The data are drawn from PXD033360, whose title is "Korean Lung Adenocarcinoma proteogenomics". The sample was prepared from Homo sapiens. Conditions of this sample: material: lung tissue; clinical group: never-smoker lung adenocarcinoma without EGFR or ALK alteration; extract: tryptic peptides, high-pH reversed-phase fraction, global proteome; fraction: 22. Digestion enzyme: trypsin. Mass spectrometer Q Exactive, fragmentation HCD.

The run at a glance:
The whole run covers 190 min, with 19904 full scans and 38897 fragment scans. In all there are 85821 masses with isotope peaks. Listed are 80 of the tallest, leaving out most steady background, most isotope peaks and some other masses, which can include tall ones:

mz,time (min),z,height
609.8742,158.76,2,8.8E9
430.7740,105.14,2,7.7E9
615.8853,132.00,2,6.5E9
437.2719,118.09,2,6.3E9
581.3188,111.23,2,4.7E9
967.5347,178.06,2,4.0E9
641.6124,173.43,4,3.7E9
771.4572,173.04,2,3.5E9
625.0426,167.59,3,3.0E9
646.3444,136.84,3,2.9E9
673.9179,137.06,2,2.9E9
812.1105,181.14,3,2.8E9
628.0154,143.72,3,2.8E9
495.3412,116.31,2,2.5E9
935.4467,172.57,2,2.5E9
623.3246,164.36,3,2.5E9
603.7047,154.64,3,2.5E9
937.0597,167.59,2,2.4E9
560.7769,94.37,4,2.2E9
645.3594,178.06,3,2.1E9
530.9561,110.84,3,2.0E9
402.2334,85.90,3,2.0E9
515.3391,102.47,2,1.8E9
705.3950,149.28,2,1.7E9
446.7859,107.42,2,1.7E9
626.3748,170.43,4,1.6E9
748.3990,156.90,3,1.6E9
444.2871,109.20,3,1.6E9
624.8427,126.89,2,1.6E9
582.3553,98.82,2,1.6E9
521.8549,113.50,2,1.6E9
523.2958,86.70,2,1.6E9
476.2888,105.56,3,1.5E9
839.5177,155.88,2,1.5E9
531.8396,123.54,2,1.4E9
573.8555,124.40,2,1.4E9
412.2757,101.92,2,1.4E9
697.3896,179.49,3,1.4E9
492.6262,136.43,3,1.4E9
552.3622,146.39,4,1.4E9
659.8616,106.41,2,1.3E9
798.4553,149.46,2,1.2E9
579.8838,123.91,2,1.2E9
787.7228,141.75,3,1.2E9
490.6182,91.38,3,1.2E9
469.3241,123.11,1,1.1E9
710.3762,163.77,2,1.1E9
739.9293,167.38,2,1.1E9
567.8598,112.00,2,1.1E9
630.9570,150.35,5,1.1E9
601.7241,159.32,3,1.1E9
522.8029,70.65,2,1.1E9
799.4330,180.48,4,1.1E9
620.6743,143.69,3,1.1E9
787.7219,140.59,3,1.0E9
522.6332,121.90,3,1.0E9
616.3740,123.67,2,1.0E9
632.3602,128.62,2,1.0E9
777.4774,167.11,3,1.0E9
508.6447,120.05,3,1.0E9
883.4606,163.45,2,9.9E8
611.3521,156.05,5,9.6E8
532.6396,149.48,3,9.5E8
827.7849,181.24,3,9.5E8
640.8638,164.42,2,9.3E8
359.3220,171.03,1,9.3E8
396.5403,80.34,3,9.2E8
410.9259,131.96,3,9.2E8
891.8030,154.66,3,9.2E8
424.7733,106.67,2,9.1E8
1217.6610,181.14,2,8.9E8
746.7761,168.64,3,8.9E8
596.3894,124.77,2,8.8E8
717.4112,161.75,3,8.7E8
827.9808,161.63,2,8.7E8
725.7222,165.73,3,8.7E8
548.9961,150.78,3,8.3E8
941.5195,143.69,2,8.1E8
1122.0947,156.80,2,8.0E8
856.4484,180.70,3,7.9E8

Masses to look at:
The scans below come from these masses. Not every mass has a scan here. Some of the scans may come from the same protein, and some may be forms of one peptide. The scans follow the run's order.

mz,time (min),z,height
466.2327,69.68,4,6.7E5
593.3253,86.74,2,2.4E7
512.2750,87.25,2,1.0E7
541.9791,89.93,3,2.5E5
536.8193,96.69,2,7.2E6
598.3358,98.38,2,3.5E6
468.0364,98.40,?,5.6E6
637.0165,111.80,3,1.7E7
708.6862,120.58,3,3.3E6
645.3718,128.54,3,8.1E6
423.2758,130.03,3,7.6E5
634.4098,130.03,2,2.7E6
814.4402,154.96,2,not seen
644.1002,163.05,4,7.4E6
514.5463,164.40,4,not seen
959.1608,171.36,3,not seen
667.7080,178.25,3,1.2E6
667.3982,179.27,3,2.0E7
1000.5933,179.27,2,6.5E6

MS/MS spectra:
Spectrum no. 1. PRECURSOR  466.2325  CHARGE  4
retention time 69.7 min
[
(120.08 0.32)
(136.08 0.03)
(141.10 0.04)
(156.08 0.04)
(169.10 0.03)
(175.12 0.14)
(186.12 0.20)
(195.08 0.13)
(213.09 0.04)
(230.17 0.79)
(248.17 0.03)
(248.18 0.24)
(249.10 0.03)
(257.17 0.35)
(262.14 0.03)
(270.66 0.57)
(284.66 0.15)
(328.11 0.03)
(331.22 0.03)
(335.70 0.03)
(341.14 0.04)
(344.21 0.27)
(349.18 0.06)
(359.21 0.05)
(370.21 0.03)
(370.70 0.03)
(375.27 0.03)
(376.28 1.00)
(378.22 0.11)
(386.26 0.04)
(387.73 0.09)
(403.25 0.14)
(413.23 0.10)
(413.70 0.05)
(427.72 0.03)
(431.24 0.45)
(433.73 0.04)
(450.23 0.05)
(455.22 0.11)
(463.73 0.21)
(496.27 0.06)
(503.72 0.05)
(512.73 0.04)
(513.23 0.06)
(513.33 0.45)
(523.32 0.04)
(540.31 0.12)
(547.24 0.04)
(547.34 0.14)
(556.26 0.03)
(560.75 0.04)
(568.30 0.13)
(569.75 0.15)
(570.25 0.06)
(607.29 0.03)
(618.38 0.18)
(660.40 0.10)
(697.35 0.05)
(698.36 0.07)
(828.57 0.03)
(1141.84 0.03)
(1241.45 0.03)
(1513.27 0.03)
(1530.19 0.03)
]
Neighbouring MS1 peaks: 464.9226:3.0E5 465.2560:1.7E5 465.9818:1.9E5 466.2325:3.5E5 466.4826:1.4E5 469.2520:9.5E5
Ion assignments: 376.28 -> y1; 513.33 -> y2; 257.17 -> y2^2; 660.40 -> y3; 387.73 -> y4^2; 344.21 -> b1; 431.24 -> b2; 568.30 -> b3; 284.66 -> b3^2; 697.35 -> b4; 349.18 -> b4^2; 413.70 -> b5^2; 413.23 -> b2-H2O; 403.25 -> a2; 540.31 -> a3; 450.23 -> prec-CH4SO^4; 120.08 -> immonium F; 230.17 -> cleaved tag
ID: [TMT6plex]-NSHEEM[Oxidation]DNFHK[TMT6plex]
Confidence in the match: 90%

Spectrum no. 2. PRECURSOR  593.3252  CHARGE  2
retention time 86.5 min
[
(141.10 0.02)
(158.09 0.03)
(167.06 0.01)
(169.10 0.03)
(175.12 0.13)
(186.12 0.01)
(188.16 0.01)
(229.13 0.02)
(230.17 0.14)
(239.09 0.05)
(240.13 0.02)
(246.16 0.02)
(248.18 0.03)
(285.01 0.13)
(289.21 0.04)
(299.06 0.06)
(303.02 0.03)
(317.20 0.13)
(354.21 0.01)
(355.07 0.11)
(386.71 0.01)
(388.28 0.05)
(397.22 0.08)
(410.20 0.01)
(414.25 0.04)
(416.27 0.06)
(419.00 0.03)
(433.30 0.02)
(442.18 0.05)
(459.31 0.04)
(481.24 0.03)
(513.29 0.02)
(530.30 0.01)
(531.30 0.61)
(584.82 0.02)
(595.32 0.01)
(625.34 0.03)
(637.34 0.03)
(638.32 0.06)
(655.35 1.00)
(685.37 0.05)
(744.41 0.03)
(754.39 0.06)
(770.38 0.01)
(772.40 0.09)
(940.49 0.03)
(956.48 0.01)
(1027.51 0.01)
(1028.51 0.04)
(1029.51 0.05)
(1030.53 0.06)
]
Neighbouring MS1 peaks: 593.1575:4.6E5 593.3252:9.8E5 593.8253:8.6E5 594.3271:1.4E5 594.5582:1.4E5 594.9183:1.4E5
Ion assignments: 175.12 -> y1; 246.16 -> y2; 414.25 -> y4; 655.35 -> y7; 770.38 -> y8; 317.20 -> b1; 416.27 -> b2; 531.30 -> b3; 685.37 -> b5; 772.40 -> b6; 940.49 -> b8; 158.09 -> y1-NH3; 229.13 -> y2-NH3; 397.22 -> y4-NH3; 637.34 -> y7-H2O; 638.32 -> y7-NH3; 513.29 -> b3-H2O; 754.39 -> b6-H2O; 289.21 -> a1; 388.28 -> a2; 744.41 -> a6; 141.10 -> internal PA-CO; 169.10 -> internal PA; 240.13 -> internal PAA; 410.20 -> internal PGSPA; 481.24 -> internal PGSPAA; 230.17 -> cleaved tag
ID: [TMT6plex]-SVDPGSPAAR
Confidence in the match: 99%

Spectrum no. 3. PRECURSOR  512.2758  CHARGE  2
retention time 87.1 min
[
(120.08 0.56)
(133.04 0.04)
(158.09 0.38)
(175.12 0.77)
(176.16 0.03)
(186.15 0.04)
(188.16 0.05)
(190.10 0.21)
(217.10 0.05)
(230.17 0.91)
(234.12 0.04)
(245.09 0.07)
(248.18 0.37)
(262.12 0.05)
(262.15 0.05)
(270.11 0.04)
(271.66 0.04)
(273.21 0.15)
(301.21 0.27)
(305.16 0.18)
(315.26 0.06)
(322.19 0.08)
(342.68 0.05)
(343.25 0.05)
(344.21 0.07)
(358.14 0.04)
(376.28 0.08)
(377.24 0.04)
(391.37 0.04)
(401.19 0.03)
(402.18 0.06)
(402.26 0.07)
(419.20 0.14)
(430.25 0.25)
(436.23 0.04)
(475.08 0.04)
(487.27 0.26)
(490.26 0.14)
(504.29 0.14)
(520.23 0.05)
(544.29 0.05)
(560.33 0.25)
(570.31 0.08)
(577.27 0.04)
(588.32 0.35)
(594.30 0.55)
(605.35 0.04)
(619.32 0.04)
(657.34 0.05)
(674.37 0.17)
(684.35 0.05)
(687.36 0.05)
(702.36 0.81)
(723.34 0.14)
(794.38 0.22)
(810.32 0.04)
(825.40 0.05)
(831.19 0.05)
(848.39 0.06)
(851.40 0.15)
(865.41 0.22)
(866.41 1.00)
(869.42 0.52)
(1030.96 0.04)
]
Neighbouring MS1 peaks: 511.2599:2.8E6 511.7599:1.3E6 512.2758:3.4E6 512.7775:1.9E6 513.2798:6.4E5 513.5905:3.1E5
Ion assignments: 175.12 -> y1; 322.19 -> y2; 436.23 -> y3; 594.30 -> y5; 723.34 -> y6; 301.21 -> b1; 430.25 -> b2; 487.27 -> b3; 588.32 -> b4; 702.36 -> b5; 158.09 -> y1-NH3; 305.16 -> y2-NH3; 419.20 -> y3-NH3; 577.27 -> y5-NH3; 570.31 -> b4-H2O; 684.35 -> b5-H2O; 273.21 -> a1; 402.26 -> a2; 560.33 -> a4; 674.37 -> a5; 234.12 -> internal NF-CO; 262.12 -> internal NF; 120.08 -> immonium F; 230.17 -> cleaved tag
ID: [TMT6plex]-AEGTNFR
Confidence in the match: 99%

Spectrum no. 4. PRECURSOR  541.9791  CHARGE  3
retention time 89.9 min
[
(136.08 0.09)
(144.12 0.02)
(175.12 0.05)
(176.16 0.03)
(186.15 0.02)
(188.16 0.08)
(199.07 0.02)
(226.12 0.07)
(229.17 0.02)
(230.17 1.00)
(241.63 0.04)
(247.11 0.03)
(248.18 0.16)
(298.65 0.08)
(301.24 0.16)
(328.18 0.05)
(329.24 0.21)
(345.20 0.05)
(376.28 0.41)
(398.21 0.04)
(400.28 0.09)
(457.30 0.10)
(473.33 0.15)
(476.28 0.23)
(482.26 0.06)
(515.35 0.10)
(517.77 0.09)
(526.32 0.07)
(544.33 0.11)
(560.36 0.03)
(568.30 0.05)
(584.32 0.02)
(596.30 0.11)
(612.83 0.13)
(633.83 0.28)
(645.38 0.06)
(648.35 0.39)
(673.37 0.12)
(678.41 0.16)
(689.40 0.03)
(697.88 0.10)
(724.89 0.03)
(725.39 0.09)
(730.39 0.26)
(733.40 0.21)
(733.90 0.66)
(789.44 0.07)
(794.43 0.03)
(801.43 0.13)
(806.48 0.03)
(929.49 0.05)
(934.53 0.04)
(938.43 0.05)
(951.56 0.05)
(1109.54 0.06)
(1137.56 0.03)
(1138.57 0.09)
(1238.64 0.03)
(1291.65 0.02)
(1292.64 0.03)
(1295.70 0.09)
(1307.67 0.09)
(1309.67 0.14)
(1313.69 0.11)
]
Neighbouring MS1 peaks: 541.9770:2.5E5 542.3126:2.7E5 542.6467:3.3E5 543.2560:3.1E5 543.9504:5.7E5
Ion assignments: 376.28 -> y1; 951.56 -> y6; 476.28 -> y6^2; 584.32 -> y8^2; 612.83 -> y9^2; 1295.70 -> y10; 648.35 -> y10^2; 329.24 -> b1; 400.28 -> b2; 457.30 -> b3; 544.33 -> b4; 673.37 -> b5; 730.39 -> b6; 801.43 -> b7; 929.49 -> b8; 515.35 -> y2-NH3; 678.41 -> y3-NH3; 806.48 -> y4-NH3; 934.53 -> y6-NH3; 526.32 -> b4-H2O; 301.24 -> a1; 645.38 -> a5; 136.08 -> immonium Y; 230.17 -> cleaved tag
ID: [TMT6plex]-VAGSEGAQYRK[TMT6plex]
Confidence in the match: 99%

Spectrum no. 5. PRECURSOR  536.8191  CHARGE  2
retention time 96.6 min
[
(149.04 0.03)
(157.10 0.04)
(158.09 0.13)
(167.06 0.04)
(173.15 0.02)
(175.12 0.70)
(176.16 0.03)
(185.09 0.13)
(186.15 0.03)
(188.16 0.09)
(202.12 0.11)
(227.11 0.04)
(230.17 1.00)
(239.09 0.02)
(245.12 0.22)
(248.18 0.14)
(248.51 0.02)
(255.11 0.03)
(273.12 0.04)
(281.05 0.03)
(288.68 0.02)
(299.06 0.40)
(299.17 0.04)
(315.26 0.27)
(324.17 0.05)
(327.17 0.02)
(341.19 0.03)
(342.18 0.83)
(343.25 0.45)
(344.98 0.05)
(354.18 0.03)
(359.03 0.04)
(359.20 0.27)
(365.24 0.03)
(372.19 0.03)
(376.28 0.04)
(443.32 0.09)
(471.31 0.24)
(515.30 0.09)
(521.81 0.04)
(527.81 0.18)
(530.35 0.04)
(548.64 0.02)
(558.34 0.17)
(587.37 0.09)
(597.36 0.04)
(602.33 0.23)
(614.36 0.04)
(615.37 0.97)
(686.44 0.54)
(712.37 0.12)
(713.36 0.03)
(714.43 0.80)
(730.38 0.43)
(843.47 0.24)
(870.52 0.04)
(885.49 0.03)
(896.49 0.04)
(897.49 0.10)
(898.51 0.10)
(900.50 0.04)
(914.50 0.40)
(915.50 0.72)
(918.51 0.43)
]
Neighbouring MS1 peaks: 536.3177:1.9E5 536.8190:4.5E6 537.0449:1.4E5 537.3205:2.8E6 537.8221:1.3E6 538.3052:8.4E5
Ion assignments: 175.12 -> y1; 359.20 -> y3; 515.30 -> y5; 602.33 -> y6; 730.38 -> y7; 343.25 -> b1; 471.31 -> b2; 558.34 -> b3; 615.37 -> b4; 714.43 -> b5; 158.09 -> y1-NH3; 245.12 -> y2-NH3; 341.19 -> y3-H2O; 342.18 -> y3-NH3; 712.37 -> y7-H2O; 713.36 -> y7-NH3; 597.36 -> b4-H2O; 315.26 -> a1; 443.32 -> a2; 530.35 -> a3; 587.37 -> a4; 686.44 -> a5; 527.81 -> prec-H2O^2; 157.10 -> internal GV; 185.09 -> internal PS; 255.11 -> internal QSG-H2O; 273.12 -> internal QSG; 372.19 -> internal QSGV; 230.17 -> cleaved tag
ID: [TMT6plex]-LQSGVPSR
Confidence in the match: 99%

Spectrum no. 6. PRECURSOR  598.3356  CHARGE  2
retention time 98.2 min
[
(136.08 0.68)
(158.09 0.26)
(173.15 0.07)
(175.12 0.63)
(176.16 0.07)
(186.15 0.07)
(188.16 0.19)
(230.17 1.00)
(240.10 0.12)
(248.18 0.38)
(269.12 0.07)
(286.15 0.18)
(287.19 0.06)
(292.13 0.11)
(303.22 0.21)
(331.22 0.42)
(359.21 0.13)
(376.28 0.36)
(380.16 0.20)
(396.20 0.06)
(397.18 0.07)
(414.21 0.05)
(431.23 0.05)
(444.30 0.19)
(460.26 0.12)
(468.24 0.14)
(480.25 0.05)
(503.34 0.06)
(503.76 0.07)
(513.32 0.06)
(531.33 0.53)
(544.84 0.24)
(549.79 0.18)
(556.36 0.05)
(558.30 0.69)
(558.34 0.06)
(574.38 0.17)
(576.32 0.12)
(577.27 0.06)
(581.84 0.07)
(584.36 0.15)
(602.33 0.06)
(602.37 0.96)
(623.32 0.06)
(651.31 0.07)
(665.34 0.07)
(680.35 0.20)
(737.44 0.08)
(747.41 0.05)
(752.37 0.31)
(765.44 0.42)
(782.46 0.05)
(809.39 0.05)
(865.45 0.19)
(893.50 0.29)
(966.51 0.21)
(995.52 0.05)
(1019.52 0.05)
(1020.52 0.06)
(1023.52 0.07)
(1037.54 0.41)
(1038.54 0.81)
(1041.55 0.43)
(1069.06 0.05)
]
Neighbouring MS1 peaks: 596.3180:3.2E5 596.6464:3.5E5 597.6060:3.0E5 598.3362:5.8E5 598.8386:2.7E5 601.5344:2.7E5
Ion assignments: 175.12 -> y1; 431.23 -> y3; 665.34 -> y5; 752.37 -> y6; 865.45 -> y7; 331.22 -> b1; 444.30 -> b2; 531.33 -> b3; 602.37 -> b4; 765.44 -> b5; 893.50 -> b6; 158.09 -> y1-NH3; 286.15 -> y2-NH3; 414.21 -> y3-NH3; 577.27 -> y4-NH3; 513.32 -> b3-H2O; 584.36 -> b4-H2O; 303.22 -> a1; 503.34 -> a3; 574.38 -> a4; 737.44 -> a5; 292.13 -> internal YQ; 136.08 -> immonium Y; 230.17 -> cleaved tag
ID: [TMT6plex]-TLSAYQQR
Confidence in the match: 99%

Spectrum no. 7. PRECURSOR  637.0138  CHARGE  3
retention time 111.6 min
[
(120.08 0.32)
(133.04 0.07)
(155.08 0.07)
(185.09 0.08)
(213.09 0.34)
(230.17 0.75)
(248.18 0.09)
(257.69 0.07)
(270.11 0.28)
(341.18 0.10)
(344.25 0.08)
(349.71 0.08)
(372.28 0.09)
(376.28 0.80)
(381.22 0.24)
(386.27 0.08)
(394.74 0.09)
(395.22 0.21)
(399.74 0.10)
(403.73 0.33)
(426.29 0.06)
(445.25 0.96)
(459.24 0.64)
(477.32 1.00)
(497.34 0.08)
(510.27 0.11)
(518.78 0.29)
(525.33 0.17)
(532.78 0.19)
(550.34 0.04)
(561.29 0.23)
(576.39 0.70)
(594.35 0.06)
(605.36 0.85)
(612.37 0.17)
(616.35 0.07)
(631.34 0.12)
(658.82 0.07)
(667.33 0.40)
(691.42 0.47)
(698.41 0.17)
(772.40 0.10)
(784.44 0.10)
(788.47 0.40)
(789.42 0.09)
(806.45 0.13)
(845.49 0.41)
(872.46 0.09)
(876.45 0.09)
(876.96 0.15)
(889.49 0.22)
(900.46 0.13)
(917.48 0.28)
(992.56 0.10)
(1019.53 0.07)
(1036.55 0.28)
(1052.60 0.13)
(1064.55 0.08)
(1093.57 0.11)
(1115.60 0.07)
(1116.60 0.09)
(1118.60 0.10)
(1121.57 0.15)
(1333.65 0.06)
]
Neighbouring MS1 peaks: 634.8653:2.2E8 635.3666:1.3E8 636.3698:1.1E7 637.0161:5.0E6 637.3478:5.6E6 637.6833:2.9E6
Ion assignments: 376.28 -> y1; 477.32 -> y2; 576.39 -> y3; 691.42 -> y4; 788.47 -> y5; 394.74 -> y5^2; 845.49 -> y6; 992.56 -> y7; 386.27 -> b1; 789.42 -> b5; 395.22 -> b5^2; 917.48 -> b6; 459.24 -> b6^2; 1064.55 -> b7; 532.78 -> b7^2; 1121.57 -> b8; 561.29 -> b8^2; 1333.65 -> b10; 667.33 -> b10^2; 525.33 -> b3-NH3; 612.37 -> b4-NH3; 772.40 -> b5-NH3; 900.46 -> b6-NH3; 658.82 -> b10-NH3^2; 889.49 -> a6; 1036.55 -> a7; 1093.57 -> a8; 631.34 -> prec-NH3^3; 155.08 -> internal GP; 185.09 -> internal PD-CO; 213.09 -> internal PD; 270.11 -> internal GPD; 120.08 -> immonium F; 133.04 -> immonium C(cam); 230.17 -> cleaved tag
ID: [TMT6plex]-RGVSC[Carbamidomethyl]QFGPDVTK[TMT6plex]
Confidence in the match: 99%

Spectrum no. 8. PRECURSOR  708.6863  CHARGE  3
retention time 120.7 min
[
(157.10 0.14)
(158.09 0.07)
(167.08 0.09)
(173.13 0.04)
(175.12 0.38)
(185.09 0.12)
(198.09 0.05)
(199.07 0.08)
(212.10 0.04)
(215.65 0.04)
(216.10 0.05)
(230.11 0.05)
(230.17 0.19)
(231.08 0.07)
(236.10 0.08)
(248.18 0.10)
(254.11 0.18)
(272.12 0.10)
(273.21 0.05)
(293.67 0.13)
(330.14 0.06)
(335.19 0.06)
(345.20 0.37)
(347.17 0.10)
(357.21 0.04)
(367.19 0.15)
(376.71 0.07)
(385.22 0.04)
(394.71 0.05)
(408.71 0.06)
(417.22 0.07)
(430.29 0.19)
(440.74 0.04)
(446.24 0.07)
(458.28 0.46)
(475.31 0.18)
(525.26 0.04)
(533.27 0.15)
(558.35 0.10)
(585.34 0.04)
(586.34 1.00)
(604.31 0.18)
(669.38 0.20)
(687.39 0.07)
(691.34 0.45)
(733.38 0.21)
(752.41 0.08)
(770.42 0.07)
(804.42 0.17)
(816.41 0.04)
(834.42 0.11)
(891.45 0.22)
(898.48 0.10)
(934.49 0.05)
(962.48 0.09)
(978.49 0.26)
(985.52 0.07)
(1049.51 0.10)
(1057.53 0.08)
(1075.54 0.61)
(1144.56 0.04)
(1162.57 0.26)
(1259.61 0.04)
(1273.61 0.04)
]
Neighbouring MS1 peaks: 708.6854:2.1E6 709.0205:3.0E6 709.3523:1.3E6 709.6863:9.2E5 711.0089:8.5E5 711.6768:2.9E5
Ion assignments: 175.12 -> y1; 347.17 -> y3; 446.24 -> y4; 533.27 -> y5; 604.31 -> y6; 691.34 -> y7; 804.42 -> y8; 891.45 -> y9; 978.49 -> y10; 1075.54 -> y11; 1162.57 -> y12; 345.20 -> b1; 458.28 -> b2; 586.34 -> b3; 733.38 -> b4; 834.42 -> b5; 962.48 -> b6; 1049.51 -> b7; 158.09 -> y1-NH3; 330.14 -> y3-NH3; 1057.53 -> y11-H2O; 1144.56 -> y12-H2O; 1273.61 -> y13-NH3; 669.38 -> b4-CH4SO; 770.42 -> b5-CH4SO; 816.41 -> b5-H2O; 898.48 -> b6-CH4SO; 985.52 -> b7-CH4SO; 430.29 -> a2; 558.35 -> a3; 934.49 -> a6; 157.10 -> internal VG; 167.08 -> internal SP-H2O; 185.09 -> internal SP; 198.09 -> internal QS-H2O; 212.10 -> internal TQ-H2O; 216.10 -> internal QS; 230.11 -> internal TQ; 254.11 -> internal SPS-H2O; 272.12 -> internal SPS; 230.17 -> cleaved tag
ID: [TMT6plex]-DIQM[Oxidation]TQSPSSLSASVGDR
Confidence in the match: 99%

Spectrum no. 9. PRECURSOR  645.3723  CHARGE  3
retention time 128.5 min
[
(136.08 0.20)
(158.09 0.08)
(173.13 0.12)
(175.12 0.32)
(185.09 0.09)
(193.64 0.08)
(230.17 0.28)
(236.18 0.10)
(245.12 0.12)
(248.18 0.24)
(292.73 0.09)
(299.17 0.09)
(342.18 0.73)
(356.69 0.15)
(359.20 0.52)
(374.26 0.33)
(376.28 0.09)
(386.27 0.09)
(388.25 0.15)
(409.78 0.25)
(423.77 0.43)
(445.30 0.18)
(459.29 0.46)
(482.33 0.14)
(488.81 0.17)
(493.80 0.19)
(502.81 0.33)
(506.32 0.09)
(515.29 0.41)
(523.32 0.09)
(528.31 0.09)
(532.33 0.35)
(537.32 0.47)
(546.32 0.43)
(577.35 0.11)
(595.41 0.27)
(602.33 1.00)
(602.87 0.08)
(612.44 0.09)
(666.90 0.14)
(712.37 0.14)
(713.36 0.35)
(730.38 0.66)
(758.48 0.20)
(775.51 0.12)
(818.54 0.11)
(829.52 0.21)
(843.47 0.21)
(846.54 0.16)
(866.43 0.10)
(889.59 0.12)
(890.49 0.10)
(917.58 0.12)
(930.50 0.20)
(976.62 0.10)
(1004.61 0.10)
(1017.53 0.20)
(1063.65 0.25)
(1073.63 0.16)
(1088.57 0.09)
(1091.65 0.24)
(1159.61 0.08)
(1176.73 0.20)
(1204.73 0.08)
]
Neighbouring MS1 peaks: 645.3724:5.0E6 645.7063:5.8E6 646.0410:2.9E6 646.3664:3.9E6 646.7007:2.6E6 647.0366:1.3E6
Relative to scan 5, the neutral mass is about 861.47 Da heavier. The peaks in common include scan 5's y1, y3, y5, y6 and y7. Moved by the same mass: scan 5's b1 to 1204.73 (b9 here).
Ion assignments: 175.12 -> y1; 359.20 -> y3; 515.29 -> y5; 602.33 -> y6; 730.38 -> y7; 843.47 -> y8; 930.50 -> y9; 1017.53 -> y10; 1088.57 -> y11; 1159.61 -> y12; 386.27 -> b1; 193.64 -> b1^2; 612.44 -> b3; 775.51 -> b4; 388.25 -> b4^2; 846.54 -> b5; 423.77 -> b5^2; 917.58 -> b6; 459.29 -> b6^2; 1004.61 -> b7; 502.81 -> b7^2; 1091.65 -> b8; 546.32 -> b8^2; 1204.73 -> b9; 602.87 -> b9^2; 666.90 -> b10^2; 158.09 -> y1-NH3; 245.12 -> y2-NH3; 342.18 -> y3-NH3; 712.37 -> y7-H2O; 713.36 -> y7-NH3; 356.69 -> y7-H2O^2; 482.33 -> b2-NH3; 595.41 -> b3-NH3; 758.48 -> b4-NH3; 829.52 -> b5-NH3; 493.80 -> b7-H2O^2; 1073.63 -> b8-H2O; 537.32 -> b8-H2O^2; 818.54 -> a5; 889.59 -> a6; 976.62 -> a7; 1063.65 -> a8; 1176.73 -> a9; 185.09 -> internal PS; 136.08 -> immonium Y; 230.17 -> cleaved tag
ID: [TMT6plex]-RLIYAASSLQSGVPSR
Confidence in the match: 99%

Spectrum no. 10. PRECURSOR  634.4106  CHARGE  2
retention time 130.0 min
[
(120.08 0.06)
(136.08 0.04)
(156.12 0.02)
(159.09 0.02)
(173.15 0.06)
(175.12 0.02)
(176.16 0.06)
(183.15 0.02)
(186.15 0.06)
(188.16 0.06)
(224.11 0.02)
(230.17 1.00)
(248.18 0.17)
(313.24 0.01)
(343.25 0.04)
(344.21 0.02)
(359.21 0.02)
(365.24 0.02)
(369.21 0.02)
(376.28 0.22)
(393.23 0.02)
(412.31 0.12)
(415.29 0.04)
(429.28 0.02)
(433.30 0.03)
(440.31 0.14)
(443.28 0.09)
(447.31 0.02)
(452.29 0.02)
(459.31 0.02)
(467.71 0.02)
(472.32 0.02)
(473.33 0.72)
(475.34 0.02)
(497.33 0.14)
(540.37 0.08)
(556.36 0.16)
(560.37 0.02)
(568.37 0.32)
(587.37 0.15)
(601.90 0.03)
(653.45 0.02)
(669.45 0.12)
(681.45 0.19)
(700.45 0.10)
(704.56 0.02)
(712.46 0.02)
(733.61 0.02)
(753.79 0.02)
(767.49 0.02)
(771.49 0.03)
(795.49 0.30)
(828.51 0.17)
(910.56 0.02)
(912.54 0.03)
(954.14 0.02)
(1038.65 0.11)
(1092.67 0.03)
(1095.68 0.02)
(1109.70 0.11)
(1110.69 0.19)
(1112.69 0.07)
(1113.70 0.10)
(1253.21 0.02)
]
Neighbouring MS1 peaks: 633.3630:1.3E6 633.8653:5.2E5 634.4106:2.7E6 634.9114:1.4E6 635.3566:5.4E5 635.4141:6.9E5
Ion assignments: 376.28 -> y1; 473.33 -> y2; 587.37 -> y3; 700.45 -> y4; 771.49 -> y5; 828.51 -> y6; 440.31 -> b2; 497.33 -> b3; 568.37 -> b4; 681.45 -> b5; 795.49 -> b6; 412.31 -> a2; 540.37 -> a4; 653.45 -> a5; 767.49 -> a6; 230.17 -> cleaved tag
ID: [TMT6plex]-PIGALNPK[TMT6plex]
Confidence in the match: 99%

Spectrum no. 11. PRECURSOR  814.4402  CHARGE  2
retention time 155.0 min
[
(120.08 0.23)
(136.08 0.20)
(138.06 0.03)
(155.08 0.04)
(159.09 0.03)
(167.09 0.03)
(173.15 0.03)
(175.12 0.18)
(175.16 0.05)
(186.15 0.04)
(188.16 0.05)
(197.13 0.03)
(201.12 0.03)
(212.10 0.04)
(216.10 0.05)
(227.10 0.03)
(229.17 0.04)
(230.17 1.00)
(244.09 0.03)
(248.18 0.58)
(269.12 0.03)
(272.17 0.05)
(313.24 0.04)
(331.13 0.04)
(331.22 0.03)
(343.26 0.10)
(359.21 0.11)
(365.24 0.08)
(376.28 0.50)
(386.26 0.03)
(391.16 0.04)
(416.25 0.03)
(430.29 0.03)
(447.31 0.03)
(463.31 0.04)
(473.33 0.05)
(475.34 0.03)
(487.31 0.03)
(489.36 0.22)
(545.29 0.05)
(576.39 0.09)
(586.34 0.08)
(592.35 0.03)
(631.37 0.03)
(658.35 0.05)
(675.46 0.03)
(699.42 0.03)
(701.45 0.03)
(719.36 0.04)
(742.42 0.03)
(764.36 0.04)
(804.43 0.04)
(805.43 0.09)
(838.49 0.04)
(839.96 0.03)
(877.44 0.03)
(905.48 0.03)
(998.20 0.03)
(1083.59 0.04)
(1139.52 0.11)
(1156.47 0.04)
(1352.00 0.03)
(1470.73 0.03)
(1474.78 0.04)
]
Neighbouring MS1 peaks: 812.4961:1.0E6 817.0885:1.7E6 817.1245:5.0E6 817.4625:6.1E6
Ion assignments: 376.28 -> y1; 489.36 -> y2; 838.49 -> y5; 1083.59 -> y8; 416.25 -> b1; 545.29 -> b2; 719.36 -> b4; 877.44 -> b6; 1139.52 -> b8; 805.43 -> prec-H2O^2; 120.08 -> immonium F; 159.09 -> immonium W; 230.17 -> cleaved tag
ID: [TMT6plex]-WESSASFDLK[TMT6plex]
Confidence in the match: 85%

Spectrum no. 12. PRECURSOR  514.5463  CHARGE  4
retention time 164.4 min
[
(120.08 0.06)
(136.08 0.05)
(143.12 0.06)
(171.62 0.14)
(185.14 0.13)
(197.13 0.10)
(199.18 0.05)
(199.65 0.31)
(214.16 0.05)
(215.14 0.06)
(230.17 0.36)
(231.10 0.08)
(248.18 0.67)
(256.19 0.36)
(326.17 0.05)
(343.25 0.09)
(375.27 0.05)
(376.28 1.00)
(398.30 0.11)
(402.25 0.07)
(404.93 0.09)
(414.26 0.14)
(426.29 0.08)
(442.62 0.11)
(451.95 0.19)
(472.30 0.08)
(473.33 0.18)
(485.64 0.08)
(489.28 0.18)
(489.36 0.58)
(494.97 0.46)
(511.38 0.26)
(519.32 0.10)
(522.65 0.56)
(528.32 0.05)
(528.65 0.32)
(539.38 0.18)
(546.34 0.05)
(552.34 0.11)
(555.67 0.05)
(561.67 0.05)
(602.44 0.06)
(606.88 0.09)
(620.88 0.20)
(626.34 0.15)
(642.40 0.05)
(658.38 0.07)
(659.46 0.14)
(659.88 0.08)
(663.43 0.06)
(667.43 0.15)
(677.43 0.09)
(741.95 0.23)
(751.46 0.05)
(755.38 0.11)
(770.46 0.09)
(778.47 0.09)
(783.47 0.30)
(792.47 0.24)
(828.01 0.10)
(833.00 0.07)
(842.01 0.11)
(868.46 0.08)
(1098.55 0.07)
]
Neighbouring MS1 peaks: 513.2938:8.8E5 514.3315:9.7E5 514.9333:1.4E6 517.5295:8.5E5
Ion assignments: 402.25 -> y4; 489.28 -> y5; 626.34 -> y6; 755.38 -> y7; 868.46 -> y8; 1098.55 -> y10; 426.29 -> b2-CH4SO; 539.38 -> b3-CH4SO; 667.43 -> b4-CH4SO; 230.17 -> cleaved tag
ID: [TMT6plex]-M[Oxidation]LIQILTELEHSGIGR
Confidence in the match: 35%

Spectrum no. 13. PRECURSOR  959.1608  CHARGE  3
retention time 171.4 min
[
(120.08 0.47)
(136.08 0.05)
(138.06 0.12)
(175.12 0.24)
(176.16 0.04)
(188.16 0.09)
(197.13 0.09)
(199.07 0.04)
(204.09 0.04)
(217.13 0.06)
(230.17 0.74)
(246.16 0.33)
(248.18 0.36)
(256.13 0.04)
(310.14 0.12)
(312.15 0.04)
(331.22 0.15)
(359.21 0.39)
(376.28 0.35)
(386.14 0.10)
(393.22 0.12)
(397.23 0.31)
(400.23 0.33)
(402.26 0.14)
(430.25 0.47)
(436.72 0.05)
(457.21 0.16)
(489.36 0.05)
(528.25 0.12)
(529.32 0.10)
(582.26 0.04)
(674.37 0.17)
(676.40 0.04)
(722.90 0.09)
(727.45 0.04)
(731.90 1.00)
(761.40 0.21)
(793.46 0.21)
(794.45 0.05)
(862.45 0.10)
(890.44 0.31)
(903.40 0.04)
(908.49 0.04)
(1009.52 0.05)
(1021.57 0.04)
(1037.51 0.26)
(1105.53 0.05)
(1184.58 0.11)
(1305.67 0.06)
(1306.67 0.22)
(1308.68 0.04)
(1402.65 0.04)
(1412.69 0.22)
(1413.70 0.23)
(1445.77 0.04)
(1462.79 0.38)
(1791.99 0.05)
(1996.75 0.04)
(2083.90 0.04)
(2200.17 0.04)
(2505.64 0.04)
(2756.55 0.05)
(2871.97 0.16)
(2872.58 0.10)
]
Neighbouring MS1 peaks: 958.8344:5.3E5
Ion assignments: 376.28 -> y1; 793.46 -> y4; 397.23 -> y4^2; 908.49 -> y5; 1021.57 -> y6; 1462.79 -> y11; 731.90 -> y11^2; 359.21 -> b1; 430.25 -> b2; 674.37 -> b4; 761.40 -> b5; 890.44 -> b6; 1037.51 -> b7; 1184.58 -> b8; 1412.69 -> b10; 1445.77 -> y11-NH3; 722.90 -> y11-H2O^2; 331.22 -> a1; 402.26 -> a2; 862.45 -> a6; 1009.52 -> a7; 256.13 -> internal PGT; 120.08 -> immonium F; 230.17 -> cleaved tag; 1413.70 -> b10 13C
ID: [TMT6plex]-EAPFSEFFLDPGTSVLDTC[Carbamidomethyl]RK[TMT6plex] selected as M+1
Confidence in the match: 99%

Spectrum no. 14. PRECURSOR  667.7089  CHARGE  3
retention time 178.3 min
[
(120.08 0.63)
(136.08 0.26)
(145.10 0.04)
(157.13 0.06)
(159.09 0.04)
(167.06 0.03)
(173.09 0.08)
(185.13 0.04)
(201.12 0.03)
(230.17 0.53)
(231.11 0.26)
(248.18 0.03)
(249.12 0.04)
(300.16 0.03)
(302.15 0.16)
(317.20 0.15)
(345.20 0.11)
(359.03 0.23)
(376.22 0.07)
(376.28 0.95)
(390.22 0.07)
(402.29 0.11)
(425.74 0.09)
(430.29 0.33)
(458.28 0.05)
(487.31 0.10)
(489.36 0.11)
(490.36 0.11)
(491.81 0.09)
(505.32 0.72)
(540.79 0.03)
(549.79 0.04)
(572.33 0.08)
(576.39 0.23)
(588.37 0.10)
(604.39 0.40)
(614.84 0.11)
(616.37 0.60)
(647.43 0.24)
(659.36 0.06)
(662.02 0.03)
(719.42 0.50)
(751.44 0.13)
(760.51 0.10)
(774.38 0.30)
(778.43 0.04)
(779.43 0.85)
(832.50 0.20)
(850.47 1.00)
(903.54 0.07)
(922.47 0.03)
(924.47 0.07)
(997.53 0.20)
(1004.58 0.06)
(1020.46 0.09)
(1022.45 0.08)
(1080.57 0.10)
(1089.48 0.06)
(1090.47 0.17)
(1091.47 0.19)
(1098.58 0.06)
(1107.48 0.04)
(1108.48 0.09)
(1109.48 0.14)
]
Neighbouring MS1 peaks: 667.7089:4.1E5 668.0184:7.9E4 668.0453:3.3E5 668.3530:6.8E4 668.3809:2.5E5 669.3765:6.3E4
Ion assignments: 376.28 -> y1; 505.32 -> y2; 604.39 -> y3; 719.42 -> y4; 832.50 -> y5; 903.54 -> y6; 1004.58 -> y7; 317.20 -> b1; 430.29 -> b2; 616.37 -> b3; 779.43 -> b4; 850.47 -> b5; 997.53 -> b6; 1098.58 -> b7; 487.31 -> y2-H2O; 1080.57 -> b7-H2O; 402.29 -> a2; 588.37 -> a3; 751.44 -> a4; 145.10 -> internal TA-CO; 157.13 -> internal AL-CO; 173.09 -> internal TA; 185.13 -> internal AL; 231.11 -> internal FT-H2O; 249.12 -> internal FT; 300.16 -> internal ALD; 120.08 -> immonium F; 136.08 -> immonium Y; 159.09 -> immonium W; 230.17 -> cleaved tag
ID: [TMT6plex]-SIWYAFTALDVEK[TMT6plex]
Confidence in the match: 99%

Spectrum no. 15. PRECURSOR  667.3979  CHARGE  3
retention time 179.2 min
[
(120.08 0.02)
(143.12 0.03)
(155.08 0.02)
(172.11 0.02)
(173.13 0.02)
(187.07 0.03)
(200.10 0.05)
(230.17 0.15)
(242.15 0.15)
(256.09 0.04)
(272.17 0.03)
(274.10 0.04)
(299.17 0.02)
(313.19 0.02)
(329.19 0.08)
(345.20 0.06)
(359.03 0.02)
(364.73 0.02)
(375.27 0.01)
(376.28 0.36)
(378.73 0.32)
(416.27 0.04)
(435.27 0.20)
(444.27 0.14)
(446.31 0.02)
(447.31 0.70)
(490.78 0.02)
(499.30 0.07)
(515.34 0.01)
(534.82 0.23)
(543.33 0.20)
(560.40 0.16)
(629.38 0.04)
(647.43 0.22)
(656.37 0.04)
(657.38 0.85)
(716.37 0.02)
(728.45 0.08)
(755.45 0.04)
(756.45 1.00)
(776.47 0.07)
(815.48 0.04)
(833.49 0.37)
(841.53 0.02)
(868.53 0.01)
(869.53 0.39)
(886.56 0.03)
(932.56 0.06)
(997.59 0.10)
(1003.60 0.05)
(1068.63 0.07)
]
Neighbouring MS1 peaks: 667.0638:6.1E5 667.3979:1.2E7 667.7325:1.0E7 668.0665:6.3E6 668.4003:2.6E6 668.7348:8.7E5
Ion assignments: 376.28 -> y1; 447.31 -> y2; 560.40 -> y3; 647.43 -> y4; 776.47 -> y5; 833.49 -> y6; 932.56 -> y7; 1003.60 -> y8; 345.20 -> b1; 444.27 -> b2; 543.33 -> b3; 657.38 -> b4; 756.45 -> b5; 869.53 -> b6; 997.59 -> b7; 1068.63 -> b8; 815.48 -> y6-H2O; 416.27 -> a2; 515.34 -> a3; 629.38 -> a4; 728.45 -> a5; 841.53 -> a6; 172.11 -> internal QA-CO; 187.07 -> internal GE; 200.10 -> internal QA; 242.15 -> internal LQ; 256.09 -> internal GES-H2O; 274.10 -> internal GES; 299.17 -> internal QAV; 313.19 -> internal VVN; 230.17 -> cleaved tag
ID: [TMT6plex]-DVVNVLQAVGESLAK[TMT6plex]
Confidence in the match: 99%

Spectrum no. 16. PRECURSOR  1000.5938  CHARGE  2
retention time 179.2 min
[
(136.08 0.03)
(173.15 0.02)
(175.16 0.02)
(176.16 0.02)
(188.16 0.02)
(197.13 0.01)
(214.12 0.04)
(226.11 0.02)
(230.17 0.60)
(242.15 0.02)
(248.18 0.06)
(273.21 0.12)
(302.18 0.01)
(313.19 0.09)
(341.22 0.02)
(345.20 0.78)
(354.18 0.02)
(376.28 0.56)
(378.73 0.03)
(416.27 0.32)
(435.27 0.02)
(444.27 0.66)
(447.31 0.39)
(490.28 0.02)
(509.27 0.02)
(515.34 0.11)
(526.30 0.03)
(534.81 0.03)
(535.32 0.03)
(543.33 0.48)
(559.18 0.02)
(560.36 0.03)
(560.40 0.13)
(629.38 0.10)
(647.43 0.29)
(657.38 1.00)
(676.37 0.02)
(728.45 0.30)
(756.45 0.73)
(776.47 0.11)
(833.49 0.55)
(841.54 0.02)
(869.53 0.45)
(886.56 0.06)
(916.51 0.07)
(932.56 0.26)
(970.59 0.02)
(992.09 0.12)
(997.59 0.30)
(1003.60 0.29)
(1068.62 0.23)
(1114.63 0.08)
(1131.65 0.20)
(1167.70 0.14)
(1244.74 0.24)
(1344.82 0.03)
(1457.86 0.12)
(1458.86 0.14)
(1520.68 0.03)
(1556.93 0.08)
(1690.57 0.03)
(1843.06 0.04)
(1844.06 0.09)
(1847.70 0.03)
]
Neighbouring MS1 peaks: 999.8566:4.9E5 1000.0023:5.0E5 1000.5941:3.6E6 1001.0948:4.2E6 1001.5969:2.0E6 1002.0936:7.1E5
The same neutral mass as scan 15, in a different charge state and at about the same time. Shared peaks include that scan's y1, y2, y3, y4, y5, y6, y7 and y8.
Ion assignments: 376.28 -> y1; 447.31 -> y2; 560.40 -> y3; 647.43 -> y4; 776.47 -> y5; 833.49 -> y6; 932.56 -> y7; 1003.60 -> y8; 1131.65 -> y9; 1244.74 -> y10; 1457.86 -> y12; 1556.93 -> y13; 345.20 -> b1; 444.27 -> b2; 543.33 -> b3; 657.38 -> b4; 756.45 -> b5; 869.53 -> b6; 997.59 -> b7; 1068.62 -> b8; 1167.70 -> b9; 1114.63 -> y9-NH3; 416.27 -> a2; 515.34 -> a3; 629.38 -> a4; 728.45 -> a5; 841.54 -> a6; 992.09 -> prec-NH3^2; 214.12 -> internal VN; 242.15 -> internal LQ; 313.19 -> internal VVN; 341.22 -> internal VLQ; 230.17 -> cleaved tag; 1458.86 -> y12 13C
ID: [TMT6plex]-DVVNVLQAVGESLAK[TMT6plex]
Confidence in the match: 99%

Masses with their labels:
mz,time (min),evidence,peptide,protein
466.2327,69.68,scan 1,[TMT6plex]-NSHEEM[Oxidation]DNFHK[TMT6plex],GCC2
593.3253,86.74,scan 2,[TMT6plex]-SVDPGSPAAR,NHERF2
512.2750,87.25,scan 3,[TMT6plex]-AEGTNFR,PDCD6IP
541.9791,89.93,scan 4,[TMT6plex]-VAGSEGAQYRK[TMT6plex],TES
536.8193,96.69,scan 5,[TMT6plex]-LQSGVPSR,IGKV1-17 (or a close relative)
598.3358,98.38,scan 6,[TMT6plex]-TLSAYQQR,GCC2
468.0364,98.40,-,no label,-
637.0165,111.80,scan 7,[TMT6plex]-RGVSC[Carbamidomethyl]QFGPDVTK[TMT6plex],PPP5C
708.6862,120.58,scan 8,[TMT6plex]-DIQM[Oxidation]TQSPSSLSASVGDR,IGKV1-17 (or a close relative)
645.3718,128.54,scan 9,[TMT6plex]-RLIYAASSLQSGVPSR,IGKV1-17
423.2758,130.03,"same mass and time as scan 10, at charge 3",[TMT6plex]-PIGALNPK[TMT6plex],LRBA (or a close relative)
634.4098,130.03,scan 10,[TMT6plex]-PIGALNPK[TMT6plex],LRBA (or a close relative)
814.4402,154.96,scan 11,[TMT6plex]-WESSASFDLK[TMT6plex],ARHGEF18
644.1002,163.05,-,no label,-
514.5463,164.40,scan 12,[TMT6plex]-M[Oxidation]LIQILTELEHSGIGR (only a guess),"MTOR, if the peptide is right"
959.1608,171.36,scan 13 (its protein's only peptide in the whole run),[TMT6plex]-EAPFSEFFLDPGTSVLDTC[Carbamidomethyl]RK[TMT6plex] selected as M+1,YARS2 (rests on one peptide)
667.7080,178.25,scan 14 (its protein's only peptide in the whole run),[TMT6plex]-SIWYAFTALDVEK[TMT6plex],DEF6 (rests on one peptide)
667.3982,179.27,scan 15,[TMT6plex]-DVVNVLQAVGESLAK[TMT6plex],GCC2
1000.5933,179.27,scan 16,[TMT6plex]-DVVNVLQAVGESLAK[TMT6plex],GCC2

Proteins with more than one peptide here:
- Scans 1, 6, 15 and 16: 3 peptides of GRIP and coiled-coil domain-containing protein 2 (GCC2, Q8IWJ2). These scans cover residues 605-615, 778-792 and 1291-1298 of its 1684 residues.
- Scans 5, 8 and 9: 3 peptides of Immunoglobulin kappa variable 1-17 (IGKV1-17, P01599). These scans cover residues 23-40 and 68-83 of its 117 residues. 2 of the peptides could also come from a close relative.